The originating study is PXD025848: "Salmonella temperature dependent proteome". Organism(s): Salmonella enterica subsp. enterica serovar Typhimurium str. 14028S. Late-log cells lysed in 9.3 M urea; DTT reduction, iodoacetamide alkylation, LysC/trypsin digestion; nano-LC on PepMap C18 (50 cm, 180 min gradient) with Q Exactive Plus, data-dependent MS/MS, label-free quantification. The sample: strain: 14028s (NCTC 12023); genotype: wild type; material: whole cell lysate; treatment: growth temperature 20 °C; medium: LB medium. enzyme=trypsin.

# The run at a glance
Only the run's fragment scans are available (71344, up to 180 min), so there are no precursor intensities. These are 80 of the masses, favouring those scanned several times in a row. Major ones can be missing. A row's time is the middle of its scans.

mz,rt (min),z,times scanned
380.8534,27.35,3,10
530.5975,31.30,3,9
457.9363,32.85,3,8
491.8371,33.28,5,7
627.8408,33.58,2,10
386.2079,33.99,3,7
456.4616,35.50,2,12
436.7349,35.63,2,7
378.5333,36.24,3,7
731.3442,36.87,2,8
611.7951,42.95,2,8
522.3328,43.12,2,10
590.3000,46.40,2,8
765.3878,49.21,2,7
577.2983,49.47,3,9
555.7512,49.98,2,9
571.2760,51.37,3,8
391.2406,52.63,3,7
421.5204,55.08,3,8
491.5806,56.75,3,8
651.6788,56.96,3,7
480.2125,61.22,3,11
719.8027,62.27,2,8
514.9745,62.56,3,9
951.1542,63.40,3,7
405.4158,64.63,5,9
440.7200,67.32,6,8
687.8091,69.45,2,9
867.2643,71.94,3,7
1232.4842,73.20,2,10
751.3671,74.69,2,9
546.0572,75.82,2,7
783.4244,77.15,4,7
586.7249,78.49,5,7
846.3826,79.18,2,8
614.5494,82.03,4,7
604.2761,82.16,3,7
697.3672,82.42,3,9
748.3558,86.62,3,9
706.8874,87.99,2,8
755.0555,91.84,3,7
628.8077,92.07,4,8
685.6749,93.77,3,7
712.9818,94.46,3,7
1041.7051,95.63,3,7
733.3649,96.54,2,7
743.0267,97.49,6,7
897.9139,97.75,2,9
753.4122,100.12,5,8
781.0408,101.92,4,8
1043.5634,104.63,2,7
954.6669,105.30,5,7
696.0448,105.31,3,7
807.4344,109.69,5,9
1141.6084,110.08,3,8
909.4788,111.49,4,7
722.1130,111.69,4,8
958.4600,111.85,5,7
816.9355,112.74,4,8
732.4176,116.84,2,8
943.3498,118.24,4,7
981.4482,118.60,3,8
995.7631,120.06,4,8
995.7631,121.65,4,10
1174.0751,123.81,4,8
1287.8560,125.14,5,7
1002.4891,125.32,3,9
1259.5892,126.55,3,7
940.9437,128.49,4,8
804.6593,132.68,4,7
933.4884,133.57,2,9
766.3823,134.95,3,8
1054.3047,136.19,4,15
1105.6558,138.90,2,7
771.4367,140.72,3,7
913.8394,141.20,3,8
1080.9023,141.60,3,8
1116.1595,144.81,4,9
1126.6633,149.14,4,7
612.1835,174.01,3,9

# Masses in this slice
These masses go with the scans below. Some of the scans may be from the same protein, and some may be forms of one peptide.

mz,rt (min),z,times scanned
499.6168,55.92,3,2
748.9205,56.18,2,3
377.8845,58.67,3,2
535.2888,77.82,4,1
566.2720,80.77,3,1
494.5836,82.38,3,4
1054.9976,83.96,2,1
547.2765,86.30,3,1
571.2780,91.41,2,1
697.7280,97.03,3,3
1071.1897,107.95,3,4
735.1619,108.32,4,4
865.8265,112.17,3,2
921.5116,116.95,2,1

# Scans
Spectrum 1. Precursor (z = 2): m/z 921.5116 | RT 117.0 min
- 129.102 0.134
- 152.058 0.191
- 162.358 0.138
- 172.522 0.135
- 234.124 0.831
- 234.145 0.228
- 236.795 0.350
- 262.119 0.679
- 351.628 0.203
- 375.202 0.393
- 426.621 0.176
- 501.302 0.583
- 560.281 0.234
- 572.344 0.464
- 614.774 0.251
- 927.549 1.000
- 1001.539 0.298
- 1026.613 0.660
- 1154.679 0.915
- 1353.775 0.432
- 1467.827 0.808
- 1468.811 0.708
Fragment matches: 129.102 y1-H2O, 234.124 a2, 234.145 y2, 262.119 b2, 375.202 b3, 501.302 y5, 560.281 b5, 572.344 y6, 927.549 y9, 1026.613 y10, 1154.679 y11, 1353.775 y13, 1467.827 y14
Candidate peptides:
#1 NFINAQQVIELAGPLSK | 0.99
Source protein: Glucose-1-phosphate thymidylyltransferase (rmlA, P26393)

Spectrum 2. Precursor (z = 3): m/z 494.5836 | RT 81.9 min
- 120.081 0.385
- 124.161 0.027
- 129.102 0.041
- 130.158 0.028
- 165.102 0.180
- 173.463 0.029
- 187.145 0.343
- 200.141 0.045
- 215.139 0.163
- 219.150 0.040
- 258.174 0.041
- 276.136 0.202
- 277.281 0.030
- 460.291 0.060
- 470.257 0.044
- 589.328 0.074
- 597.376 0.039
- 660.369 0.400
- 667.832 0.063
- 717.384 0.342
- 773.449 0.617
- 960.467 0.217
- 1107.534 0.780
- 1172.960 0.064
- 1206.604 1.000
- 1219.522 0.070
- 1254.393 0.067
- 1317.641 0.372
Fragment matches: 120.081 immonium F, 276.136 b2, 667.832 y12 2+, 717.384 y6, 960.467 y9, 1107.534 y10, 1206.604 y11, 1317.641 y12-NH3
Candidate peptides:
#1 FQVFGADAMRSPR | 0.90
Source protein: 3-oxoacyl-[acyl-carrier-protein] synthase 1 (fabB, A0A0F6B4C5)
Likely interfering peptide: TLLAETLAR, charge 2, m/z 494.30; its peaks: 215.139 b2, 460.291 y4, 589.328 y5, 660.369 y6, 773.449 y7

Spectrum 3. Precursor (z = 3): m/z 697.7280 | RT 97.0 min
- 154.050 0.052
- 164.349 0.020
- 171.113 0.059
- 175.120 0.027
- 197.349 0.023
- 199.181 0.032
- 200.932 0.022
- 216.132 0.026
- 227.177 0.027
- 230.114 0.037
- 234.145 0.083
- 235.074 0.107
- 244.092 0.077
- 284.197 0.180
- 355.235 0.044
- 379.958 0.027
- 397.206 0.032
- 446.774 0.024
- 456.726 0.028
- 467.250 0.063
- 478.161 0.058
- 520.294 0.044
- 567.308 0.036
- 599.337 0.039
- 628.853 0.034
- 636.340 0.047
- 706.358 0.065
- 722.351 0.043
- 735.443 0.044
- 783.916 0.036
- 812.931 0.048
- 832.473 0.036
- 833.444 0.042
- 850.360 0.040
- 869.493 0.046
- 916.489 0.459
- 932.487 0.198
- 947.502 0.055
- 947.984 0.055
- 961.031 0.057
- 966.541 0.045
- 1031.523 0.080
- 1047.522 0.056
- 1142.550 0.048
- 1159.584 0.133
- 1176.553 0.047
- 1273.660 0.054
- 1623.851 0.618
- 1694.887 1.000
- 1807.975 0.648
Fragment matches: 171.113 b2, 199.181 II-CO internal, 216.132 y2-H2O, 227.177 II internal, 234.145 y2, 284.197 b3, 355.235 ILAG internal, 636.340 y6, 783.916 y15 2+, 961.031 y19 2+, 966.541 b11-NH3, 1623.851 y16, 1694.887 y17, 1807.975 y18
Candidate peptides:
#1 GIILAGGSGTRLYPVTMAVSK | 0.90
Source protein: Glucose-1-phosphate thymidylyltransferase (rmlA, P26393)
Likely interfering peptide: SM(ox)QDPIADMLTR, charge 2, m/z 697.33; its peaks: 175.120 y1, 235.074 b2, 478.161 b4, 520.294 y4, 706.358 y6, 916.489 y8, 1031.523 y9, 1159.584 y10

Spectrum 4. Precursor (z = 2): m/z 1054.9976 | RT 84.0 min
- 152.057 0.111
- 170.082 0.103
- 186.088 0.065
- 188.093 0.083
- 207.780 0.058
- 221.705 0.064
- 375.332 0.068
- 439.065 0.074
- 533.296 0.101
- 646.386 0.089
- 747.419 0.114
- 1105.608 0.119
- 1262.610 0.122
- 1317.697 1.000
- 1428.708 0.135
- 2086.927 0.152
Fragment matches: 186.088 GQ internal, 533.296 y5, 646.386 y6, 747.419 y7, 1105.608 y11, 1317.697 y13, 1428.708 y14-NH3
Candidate peptides:
#1 MMSGQEQPDSGTITLGETVK | 0.90
Source protein: Energy-dependent translational throttle protein EttA (yjjK, A0A0F6BBC7)

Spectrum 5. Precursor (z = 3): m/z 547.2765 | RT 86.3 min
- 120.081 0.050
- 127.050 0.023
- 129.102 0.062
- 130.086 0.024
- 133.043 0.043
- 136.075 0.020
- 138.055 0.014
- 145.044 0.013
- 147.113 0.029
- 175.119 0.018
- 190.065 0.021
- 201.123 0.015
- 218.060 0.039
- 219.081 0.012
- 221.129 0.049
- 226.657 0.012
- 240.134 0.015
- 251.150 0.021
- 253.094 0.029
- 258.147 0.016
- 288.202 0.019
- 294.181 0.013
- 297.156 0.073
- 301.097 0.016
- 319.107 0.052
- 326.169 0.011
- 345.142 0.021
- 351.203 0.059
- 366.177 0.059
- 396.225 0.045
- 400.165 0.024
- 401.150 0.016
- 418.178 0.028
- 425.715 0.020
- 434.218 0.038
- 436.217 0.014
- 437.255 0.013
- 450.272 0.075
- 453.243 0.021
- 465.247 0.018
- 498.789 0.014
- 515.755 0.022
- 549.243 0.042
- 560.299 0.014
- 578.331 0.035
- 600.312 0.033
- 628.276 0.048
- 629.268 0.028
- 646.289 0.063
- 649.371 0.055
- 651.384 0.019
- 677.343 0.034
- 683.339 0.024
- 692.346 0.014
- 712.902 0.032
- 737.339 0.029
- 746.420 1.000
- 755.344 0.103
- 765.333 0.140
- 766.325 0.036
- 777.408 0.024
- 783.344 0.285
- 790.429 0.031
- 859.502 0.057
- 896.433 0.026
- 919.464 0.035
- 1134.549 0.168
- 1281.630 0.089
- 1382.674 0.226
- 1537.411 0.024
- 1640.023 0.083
Fragment matches: 120.081 immonium F, 127.050 b2-H2O, 175.119 y1, 240.134 b3-H2O, 258.147 b3, 345.142 SQE internal, 434.218 y4, 515.755 y9-NH3 2+, 549.243 y5, 677.343 y6, 683.339 y12-NH3 2+, 790.429 y7, 919.464 y8, 1134.549 y10, 1281.630 y11, 1382.674 y12
Candidate peptides:
#1 SGITFSQELKDAGMR | 0.99
Source protein: 3-oxoacyl-[acyl-carrier-protein] synthase 1 (fabB, A0A0F6B4C5)
Likely interfering peptide: C(cam)GTVIDHIPAQVGFK, charge 3, m/z 547.95; its peaks: 147.113 y1, 218.060 b2, 294.181 y2, 319.107 b3, 351.203 y3, 418.178 b4, 450.272 y4, 578.331 y5, 646.289 b6, 649.371 y6, 746.420 y7, 783.344 b7, 859.502 y8, 896.433 b8

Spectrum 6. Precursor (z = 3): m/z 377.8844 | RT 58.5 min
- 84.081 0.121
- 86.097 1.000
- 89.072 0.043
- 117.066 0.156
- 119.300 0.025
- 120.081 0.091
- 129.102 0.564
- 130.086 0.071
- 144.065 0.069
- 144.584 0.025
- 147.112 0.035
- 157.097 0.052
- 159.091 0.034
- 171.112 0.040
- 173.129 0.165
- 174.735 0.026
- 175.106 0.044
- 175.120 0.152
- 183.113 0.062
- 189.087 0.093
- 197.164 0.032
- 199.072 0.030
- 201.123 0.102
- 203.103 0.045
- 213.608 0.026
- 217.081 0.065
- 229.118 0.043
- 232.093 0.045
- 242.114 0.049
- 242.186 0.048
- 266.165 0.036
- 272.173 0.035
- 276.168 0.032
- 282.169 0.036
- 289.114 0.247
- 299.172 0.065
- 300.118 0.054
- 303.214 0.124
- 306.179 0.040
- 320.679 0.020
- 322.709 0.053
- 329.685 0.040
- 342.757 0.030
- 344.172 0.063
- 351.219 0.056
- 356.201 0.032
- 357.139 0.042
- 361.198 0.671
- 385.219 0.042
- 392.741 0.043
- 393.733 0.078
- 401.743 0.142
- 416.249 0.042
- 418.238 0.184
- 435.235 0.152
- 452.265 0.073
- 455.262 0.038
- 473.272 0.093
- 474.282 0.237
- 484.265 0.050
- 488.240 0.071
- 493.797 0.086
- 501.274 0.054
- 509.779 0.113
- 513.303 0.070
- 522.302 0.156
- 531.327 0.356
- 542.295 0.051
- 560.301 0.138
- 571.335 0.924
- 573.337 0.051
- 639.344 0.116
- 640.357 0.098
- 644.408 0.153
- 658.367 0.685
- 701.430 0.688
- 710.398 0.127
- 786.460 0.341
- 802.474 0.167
Fragment matches: 84.081 immonium K-NH3, 86.097 immonium L/I, 129.102 y1-H2O, 130.086 y1-NH3, 147.112 y1, 201.123 a2, 229.118 b2, 266.165 y4 2+, 303.214 y2, 322.709 y5 2+, 351.219 y6 2+, 385.219 IDR internal, 392.741 y7-H2O 2+, 401.743 y7 2+, 418.238 y3, 452.265 y8 2+, 484.265 b9-H2O 2+, 488.240 b5, 509.779 y9 2+, 531.327 y4, 644.408 y5, 701.430 y6, 802.474 y7
Candidate peptides:
#1 LDTTGLIDRK | 0.99
Source protein: 3-oxoacyl-[acyl-carrier-protein] synthase 1 (fabB, A0A0F6B4C5)
Likely interfering peptide: SGSIKSPIWR, charge 3, m/z 377.55; its peaks: 175.120 y1, 232.093 b3, 361.198 y2, 473.272 b5, 474.282 y3, 560.301 b6, 571.335 y4, 658.367 y5, 786.460 y6

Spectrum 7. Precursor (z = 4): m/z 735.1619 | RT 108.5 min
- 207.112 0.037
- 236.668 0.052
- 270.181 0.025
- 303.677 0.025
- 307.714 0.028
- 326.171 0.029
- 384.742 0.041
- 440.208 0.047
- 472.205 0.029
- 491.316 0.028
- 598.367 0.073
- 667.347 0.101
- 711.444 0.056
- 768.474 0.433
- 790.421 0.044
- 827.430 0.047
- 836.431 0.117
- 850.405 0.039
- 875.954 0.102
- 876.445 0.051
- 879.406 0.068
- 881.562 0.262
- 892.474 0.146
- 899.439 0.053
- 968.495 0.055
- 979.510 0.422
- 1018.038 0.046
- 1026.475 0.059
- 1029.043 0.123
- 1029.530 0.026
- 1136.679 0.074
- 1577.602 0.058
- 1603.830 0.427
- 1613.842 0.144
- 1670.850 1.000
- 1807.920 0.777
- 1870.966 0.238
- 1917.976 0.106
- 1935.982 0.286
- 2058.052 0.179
Fragment matches: 270.181 GIV internal, 384.742 b8 2+, 598.367 b6, 711.444 b7, 768.474 b8, 827.430 y15-NH3 2+, 881.562 b9, 892.474 y16 2+, 979.510 y18 2+, 1029.043 y19 2+, 1136.679 b12-H2O, 1613.842 y14, 1670.850 y15, 1870.966 y17
Candidate peptides:
#1 RAVITGLGIVSSIGNNQQEVLASLREGR | 0.90
Source protein: 3-oxoacyl-[acyl-carrier-protein] synthase 1 (fabB, A0A0F6B4C5)

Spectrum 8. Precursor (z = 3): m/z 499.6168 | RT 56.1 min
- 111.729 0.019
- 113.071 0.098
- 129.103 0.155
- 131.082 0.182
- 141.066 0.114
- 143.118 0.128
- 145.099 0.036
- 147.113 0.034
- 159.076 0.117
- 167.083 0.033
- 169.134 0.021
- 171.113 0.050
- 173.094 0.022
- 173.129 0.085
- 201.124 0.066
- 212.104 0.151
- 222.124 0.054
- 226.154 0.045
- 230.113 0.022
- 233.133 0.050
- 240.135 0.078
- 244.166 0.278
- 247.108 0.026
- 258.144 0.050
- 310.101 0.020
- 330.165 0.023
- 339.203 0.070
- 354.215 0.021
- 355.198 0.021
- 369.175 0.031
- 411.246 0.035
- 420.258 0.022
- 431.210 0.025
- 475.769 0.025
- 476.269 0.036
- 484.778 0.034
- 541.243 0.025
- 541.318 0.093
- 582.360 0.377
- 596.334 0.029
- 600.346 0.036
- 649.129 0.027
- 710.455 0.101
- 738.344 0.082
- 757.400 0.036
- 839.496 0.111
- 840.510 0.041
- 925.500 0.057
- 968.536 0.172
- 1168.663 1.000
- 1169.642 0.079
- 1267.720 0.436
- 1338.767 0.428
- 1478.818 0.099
Fragment matches: 129.103 y1-H2O, 131.082 a2, 141.066 b2-H2O, 143.118 AV-CO internal, 145.099 TA-CO internal, 147.113 y1, 159.076 b2, 171.113 AV internal, 173.094 TA internal, 173.129 SL-CO internal, 201.124 SL internal, 212.104 b3-H2O, 226.154 y2-H2O, 230.113 b3, 240.135 EK-H2O internal, 244.166 y2, 258.144 EK internal, 330.165 SLE internal, 339.203 PLQ internal, 354.215 y3-H2O, 355.198 y3-NH3, 411.246 y7-H2O 2+, 420.258 y7 2+, 475.769 y8-H2O 2+, 476.269 y8-NH3 2+, 484.778 y8 2+, 541.318 y9 2+, 582.360 y5, 710.455 y6, 839.496 y7, 968.536 y8, 1168.663 y10, 1267.720 y11, 1338.767 y12
Candidate peptides:
#1 GTAVSLEEKPLQPK | 0.99
Source protein: Glucose-1-phosphate thymidylyltransferase (rmlA, P26393)

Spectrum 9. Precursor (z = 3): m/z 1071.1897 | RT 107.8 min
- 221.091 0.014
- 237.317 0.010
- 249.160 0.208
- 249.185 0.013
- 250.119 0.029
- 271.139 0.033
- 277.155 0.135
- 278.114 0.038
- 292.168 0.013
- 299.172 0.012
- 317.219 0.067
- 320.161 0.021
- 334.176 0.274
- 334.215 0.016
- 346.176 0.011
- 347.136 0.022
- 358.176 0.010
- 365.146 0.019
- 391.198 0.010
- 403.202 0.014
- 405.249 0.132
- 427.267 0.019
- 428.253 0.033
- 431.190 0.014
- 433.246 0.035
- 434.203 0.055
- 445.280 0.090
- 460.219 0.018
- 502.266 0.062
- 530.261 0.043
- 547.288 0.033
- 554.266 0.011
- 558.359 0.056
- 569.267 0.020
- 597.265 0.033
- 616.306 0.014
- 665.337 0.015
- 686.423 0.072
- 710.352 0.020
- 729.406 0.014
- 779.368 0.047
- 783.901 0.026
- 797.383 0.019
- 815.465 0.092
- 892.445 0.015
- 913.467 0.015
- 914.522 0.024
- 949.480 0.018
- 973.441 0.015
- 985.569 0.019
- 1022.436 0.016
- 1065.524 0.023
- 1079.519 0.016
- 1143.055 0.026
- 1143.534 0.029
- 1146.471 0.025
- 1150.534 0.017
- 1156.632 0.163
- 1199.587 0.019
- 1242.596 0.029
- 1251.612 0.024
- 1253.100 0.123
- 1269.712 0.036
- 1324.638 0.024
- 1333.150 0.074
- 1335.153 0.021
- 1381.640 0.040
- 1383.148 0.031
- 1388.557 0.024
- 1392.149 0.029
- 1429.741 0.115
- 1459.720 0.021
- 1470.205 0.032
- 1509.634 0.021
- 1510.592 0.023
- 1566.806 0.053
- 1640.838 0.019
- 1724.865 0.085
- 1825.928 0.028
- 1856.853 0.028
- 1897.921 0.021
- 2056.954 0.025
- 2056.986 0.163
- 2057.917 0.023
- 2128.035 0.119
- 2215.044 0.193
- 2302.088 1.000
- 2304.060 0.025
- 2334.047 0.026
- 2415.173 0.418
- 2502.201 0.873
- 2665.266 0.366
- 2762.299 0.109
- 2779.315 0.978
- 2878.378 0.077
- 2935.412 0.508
Fragment matches: 221.091 YG internal, 249.160 a2, 250.119 NY-CO internal, 271.139 GVN internal, 277.155 b2, 278.114 NY internal, 299.172 QLG internal, 317.219 y3, 320.161 YGV internal, 334.176 b3, 347.136 NYS-H2O internal, 365.146 NYS internal, 405.249 a4, 427.267 y4-H2O, 428.253 y4-NH3, 433.246 b4, 434.203 YGVN internal, 445.280 y4, 530.261 b5-NH3, 547.288 b5, 558.359 y5, 686.423 y6, 710.352 b6, 779.368 b7-H2O, 783.901 y14 2+, 797.383 b7, 815.465 y7, 892.445 b8-H2O, 913.467 y17 2+, 914.522 y8, 985.569 y9, 1065.524 precursor-NH3 3+, 1143.055 y22-NH3 2+, 1156.632 y11, 1199.587 y23-NH3 2+, 1242.596 y24-H2O 2+, 1251.612 y24 2+, 1269.712 y12, 1324.638 y25-NH3 2+, 1333.150 y25 2+, 1381.640 y26-NH3 2+, 1429.741 y13, 1566.806 y14, 1724.865 y16, 1825.928 y17, 2056.986 y19, 2128.035 y20, 2215.044 y21, 2302.088 y22, 2415.173 y23, 2502.201 y24, 2665.266 y25, 2762.299 y26-NH3, 2779.315 y26, 2878.378 y27, 2935.412 y28
Candidate peptides:
#1 IYGVNYSISSAC(cam)ATSAHC(cam)IGNAVEQIQLGK | 0.99
Source protein: 3-oxoacyl-[acyl-carrier-protein] synthase 1 (fabB, A0A0F6B4C5)

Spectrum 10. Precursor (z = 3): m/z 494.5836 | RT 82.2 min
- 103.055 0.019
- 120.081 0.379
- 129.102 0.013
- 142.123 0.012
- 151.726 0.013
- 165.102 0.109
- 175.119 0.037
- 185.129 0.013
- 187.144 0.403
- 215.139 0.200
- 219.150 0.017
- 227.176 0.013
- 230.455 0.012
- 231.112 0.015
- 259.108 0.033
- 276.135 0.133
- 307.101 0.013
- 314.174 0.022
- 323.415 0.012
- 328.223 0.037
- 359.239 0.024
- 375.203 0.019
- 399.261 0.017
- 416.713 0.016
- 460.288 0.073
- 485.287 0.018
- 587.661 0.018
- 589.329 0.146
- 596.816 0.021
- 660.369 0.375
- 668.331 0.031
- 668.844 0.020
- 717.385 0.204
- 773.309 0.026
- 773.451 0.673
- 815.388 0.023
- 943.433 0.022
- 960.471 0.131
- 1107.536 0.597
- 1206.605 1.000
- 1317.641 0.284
The same precursor as scan 2 and at about the same time. Recurring here: that scan's b2, y6, y9, y10 and y11.
Fragment matches: 120.081 immonium F, 175.119 y1, 259.108 b2-NH3, 276.135 b2, 375.203 b3, 416.713 y7 2+, 717.385 y6, 815.388 y7-NH3, 943.433 y9-NH3, 960.471 y9, 1107.536 y10, 1206.605 y11, 1317.641 y12-NH3
Candidate peptides:
#1 FQVFGADAMRSPR | 0.99
Source protein: 3-oxoacyl-[acyl-carrier-protein] synthase 1 (fabB, A0A0F6B4C5)
Likely interfering peptide: TLLAETLAR, charge 2, m/z 494.30; its peaks: 215.139 b2, 328.223 b3, 359.239 y3, 399.261 b4, 460.288 y4, 589.329 y5, 660.369 y6, 773.451 y7

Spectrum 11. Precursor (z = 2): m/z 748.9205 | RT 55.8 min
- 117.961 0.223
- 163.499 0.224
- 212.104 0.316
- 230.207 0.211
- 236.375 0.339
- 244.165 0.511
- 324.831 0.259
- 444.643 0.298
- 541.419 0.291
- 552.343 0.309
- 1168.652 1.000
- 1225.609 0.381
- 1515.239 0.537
Fragment matches: 212.104 b3-H2O, 244.165 y2, 1168.652 y10
Candidate peptides:
#1 GTAVSLEEKPLQPK | 0.60
Source protein: Glucose-1-phosphate thymidylyltransferase (rmlA, P26393), if the peptide is right

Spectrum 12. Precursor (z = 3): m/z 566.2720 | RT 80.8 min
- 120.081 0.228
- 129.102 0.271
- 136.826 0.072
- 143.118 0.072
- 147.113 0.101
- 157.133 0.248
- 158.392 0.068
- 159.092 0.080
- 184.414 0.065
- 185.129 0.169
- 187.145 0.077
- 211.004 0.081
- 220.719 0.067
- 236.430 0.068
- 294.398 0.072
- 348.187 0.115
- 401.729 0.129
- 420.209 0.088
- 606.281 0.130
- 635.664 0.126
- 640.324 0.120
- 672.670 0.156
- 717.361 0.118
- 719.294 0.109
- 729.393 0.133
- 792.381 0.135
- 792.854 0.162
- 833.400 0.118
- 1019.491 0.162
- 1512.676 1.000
Fragment matches: 120.081 immonium F, 129.102 y1-H2O, 147.113 y1, 157.133 a2, 185.129 b2, 348.187 y3, 606.281 y10 2+, 1512.676 y13
Candidate peptides:
#1 LASVDQFRDAMDNSK | 0.70
Source protein: Energy-dependent translational throttle protein EttA (yjjK, A0A0F6BBC7), if the peptide is right

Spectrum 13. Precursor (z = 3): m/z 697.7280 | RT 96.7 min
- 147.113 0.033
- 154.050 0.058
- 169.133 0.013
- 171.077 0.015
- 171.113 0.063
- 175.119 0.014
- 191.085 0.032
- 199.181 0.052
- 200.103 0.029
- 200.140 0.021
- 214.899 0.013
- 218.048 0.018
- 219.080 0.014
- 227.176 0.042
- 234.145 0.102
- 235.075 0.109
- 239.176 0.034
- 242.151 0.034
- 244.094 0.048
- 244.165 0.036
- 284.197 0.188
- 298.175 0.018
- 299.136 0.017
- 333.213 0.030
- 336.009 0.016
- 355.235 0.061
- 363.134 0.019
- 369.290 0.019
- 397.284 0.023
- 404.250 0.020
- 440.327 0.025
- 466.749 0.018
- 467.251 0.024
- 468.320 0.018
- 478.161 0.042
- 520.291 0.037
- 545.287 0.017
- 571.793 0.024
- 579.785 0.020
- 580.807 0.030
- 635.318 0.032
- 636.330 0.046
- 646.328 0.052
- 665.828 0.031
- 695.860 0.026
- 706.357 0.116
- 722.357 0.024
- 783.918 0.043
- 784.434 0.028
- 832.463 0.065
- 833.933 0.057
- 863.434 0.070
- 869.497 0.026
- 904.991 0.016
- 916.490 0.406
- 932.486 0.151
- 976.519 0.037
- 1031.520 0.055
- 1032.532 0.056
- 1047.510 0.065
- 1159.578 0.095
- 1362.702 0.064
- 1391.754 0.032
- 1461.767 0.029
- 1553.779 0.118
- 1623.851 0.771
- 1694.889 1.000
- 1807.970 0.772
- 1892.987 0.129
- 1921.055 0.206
The same precursor as scan 3 and at about the same time. The peaks in common include that scan's b2, b3, y2, y15 2+, y16, y17 and y18.
Fragment matches: 147.113 y1, 171.113 b2, 199.181 II-CO internal, 227.176 II internal, 234.145 y2, 242.151 LAG internal, 284.197 b3, 298.175 PVT internal, 333.213 y3, 355.235 ILAG internal, 397.284 b4, 404.250 y4, 468.320 b5, 783.918 y15 2+, 832.463 y8, 1623.851 y16, 1694.889 y17, 1807.970 y18, 1921.055 y19
Candidate peptides:
#1 GIILAGGSGTRLYPVTMAVSK | 0.99
Source protein: Glucose-1-phosphate thymidylyltransferase (rmlA, P26393)
Likely interfering peptide: SM(ox)QDPIADMLTR, charge 2, m/z 697.33; its peaks: 175.119 y1, 235.075 b2, 363.134 b3, 478.161 b4, 520.291 y4, 635.318 y5, 706.357 y6, 916.490 y8, 1031.520 y9, 1159.578 y10

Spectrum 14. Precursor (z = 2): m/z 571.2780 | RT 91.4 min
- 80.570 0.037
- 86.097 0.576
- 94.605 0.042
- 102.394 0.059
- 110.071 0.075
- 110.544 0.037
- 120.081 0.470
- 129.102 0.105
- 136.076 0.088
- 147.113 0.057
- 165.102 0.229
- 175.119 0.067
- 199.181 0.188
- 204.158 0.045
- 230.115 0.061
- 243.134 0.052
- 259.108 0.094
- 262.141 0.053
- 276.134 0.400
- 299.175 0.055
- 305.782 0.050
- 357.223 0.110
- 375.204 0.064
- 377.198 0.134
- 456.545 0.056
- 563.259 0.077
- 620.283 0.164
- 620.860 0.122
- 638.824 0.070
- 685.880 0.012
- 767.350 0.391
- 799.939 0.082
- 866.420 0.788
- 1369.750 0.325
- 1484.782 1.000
Against scan 2, the neutral mass is about 340.19 Da lighter. Recurring here: scan 2's b2. Shifted by that mass: that scan's y6 to 377.198 (y3 here), y9 to 620.283 (y6 here), y10 to 767.350 (y7 here), y11 to 866.420 (y8 here).
Fragment matches: 120.081 immonium F, 175.119 y1, 259.108 b2-NH3, 276.134 b2, 375.204 b3, 377.198 y3, 563.259 y5, 620.283 y6, 767.350 y7, 866.420 y8
Candidate peptides:
#1 FQVFGADAMR | 0.99
Source protein: 3-oxoacyl-[acyl-carrier-protein] synthase 1 (fabB, A0A0F6B4C5)

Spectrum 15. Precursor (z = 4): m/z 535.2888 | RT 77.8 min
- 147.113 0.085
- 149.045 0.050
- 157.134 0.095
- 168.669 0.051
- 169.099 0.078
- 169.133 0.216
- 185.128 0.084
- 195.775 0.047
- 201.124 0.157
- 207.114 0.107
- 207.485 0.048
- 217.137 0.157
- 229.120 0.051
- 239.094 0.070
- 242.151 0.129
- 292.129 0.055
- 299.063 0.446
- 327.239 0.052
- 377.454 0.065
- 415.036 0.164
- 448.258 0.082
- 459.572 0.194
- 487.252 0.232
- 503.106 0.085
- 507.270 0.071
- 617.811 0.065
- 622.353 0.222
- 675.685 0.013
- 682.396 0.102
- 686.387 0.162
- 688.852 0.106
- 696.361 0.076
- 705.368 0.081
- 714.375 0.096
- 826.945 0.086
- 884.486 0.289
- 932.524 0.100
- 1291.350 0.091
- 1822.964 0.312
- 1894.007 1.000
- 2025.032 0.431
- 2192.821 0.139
Fragment matches: 147.113 y1, 217.137 a2, 622.353 y6-NH3, 675.685 y19 3+, 696.361 y13-H2O 2+, 705.368 y13 2+, 826.945 y15 2+, 1822.964 y17, 1894.007 y18, 2025.032 y19
Candidate peptides:
#1 IMAGLDKDIEGEARPQPGIK | 0.90
Source protein: Energy-dependent translational throttle protein EttA (yjjK, A0A0F6BBC7)
Likely interfering peptide: IAGINIPDQK, charge 2, m/z 534.81; its peaks: 185.128 b2, 242.151 b3, 487.252 y4, 714.375 y6, 884.486 y8

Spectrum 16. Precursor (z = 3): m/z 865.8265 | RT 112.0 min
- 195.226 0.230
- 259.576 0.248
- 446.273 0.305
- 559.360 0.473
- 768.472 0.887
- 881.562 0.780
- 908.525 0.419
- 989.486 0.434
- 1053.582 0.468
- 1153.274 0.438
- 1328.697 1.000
Against scan 7, the neutral mass is about 342.16 Da lighter. Shared peaks include that scan's b8 and b9. Shifted by that mass: scan 7's y15 to 1328.697 (y12 here).
Fragment matches: 446.273 y4, 559.360 y5, 768.472 b8, 881.562 b9, 1328.697 y12
Candidate peptides:
#1 RAVITGLGIVSSIGNNQQEVLASLR | 0.60
Source protein: 3-oxoacyl-[acyl-carrier-protein] synthase 1 (fabB, A0A0F6B4C5), if the peptide is right

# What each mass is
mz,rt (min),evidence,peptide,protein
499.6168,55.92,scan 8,GTAVSLEEKPLQPK,rmlA
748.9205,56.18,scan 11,GTAVSLEEKPLQPK (uncertain),"rmlA, if the peptide is right"
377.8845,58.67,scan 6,LDTTGLIDRK,fabB
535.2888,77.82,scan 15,IMAGLDKDIEGEARPQPGIK,yjjK
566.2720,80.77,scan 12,LASVDQFRDAMDNSK (uncertain),"yjjK, if the peptide is right"
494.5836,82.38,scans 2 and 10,FQVFGADAMRSPR,fabB
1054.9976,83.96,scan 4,MMSGQEQPDSGTITLGETVK,yjjK
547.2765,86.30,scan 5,SGITFSQELKDAGMR,fabB
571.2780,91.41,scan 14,FQVFGADAMR,fabB
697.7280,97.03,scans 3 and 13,GIILAGGSGTRLYPVTMAVSK,rmlA
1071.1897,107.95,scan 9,IYGVNYSISSAC(cam)ATSAHC(cam)IGNAVEQIQLGK,fabB
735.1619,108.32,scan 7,RAVITGLGIVSSIGNNQQEVLASLREGR,fabB
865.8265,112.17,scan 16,RAVITGLGIVSSIGNNQQEVLASLR (uncertain),"fabB, if the peptide is right"
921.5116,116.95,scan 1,NFINAQQVIELAGPLSK,rmlA

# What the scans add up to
- Scans 1, 3, 8 and 13: 3 peptides of Glucose-1-phosphate thymidylyltransferase (rmlA, P26393). These scans cover residues 6-26, 155-168 and 262-278 of its 292 residues. Scan 11 may belong here too.
- Scans 2, 5, 6, 7, 9, 10 and 14: 6 peptides of 3-oxoacyl-[acyl-carrier-protein] synthase 1 (fabB, A0A0F6B4C5). These scans cover residues 3-45, 54-63, 112-124 and 152-181 of its 404 residues. Scan 16 may belong here too.
- Scans 4 and 15: 2 peptides of Energy-dependent translational throttle protein EttA (yjjK, A0A0F6BBC7). These scans cover residues 51-70 and 368-387 of its 555 residues. Scan 12 may belong here too.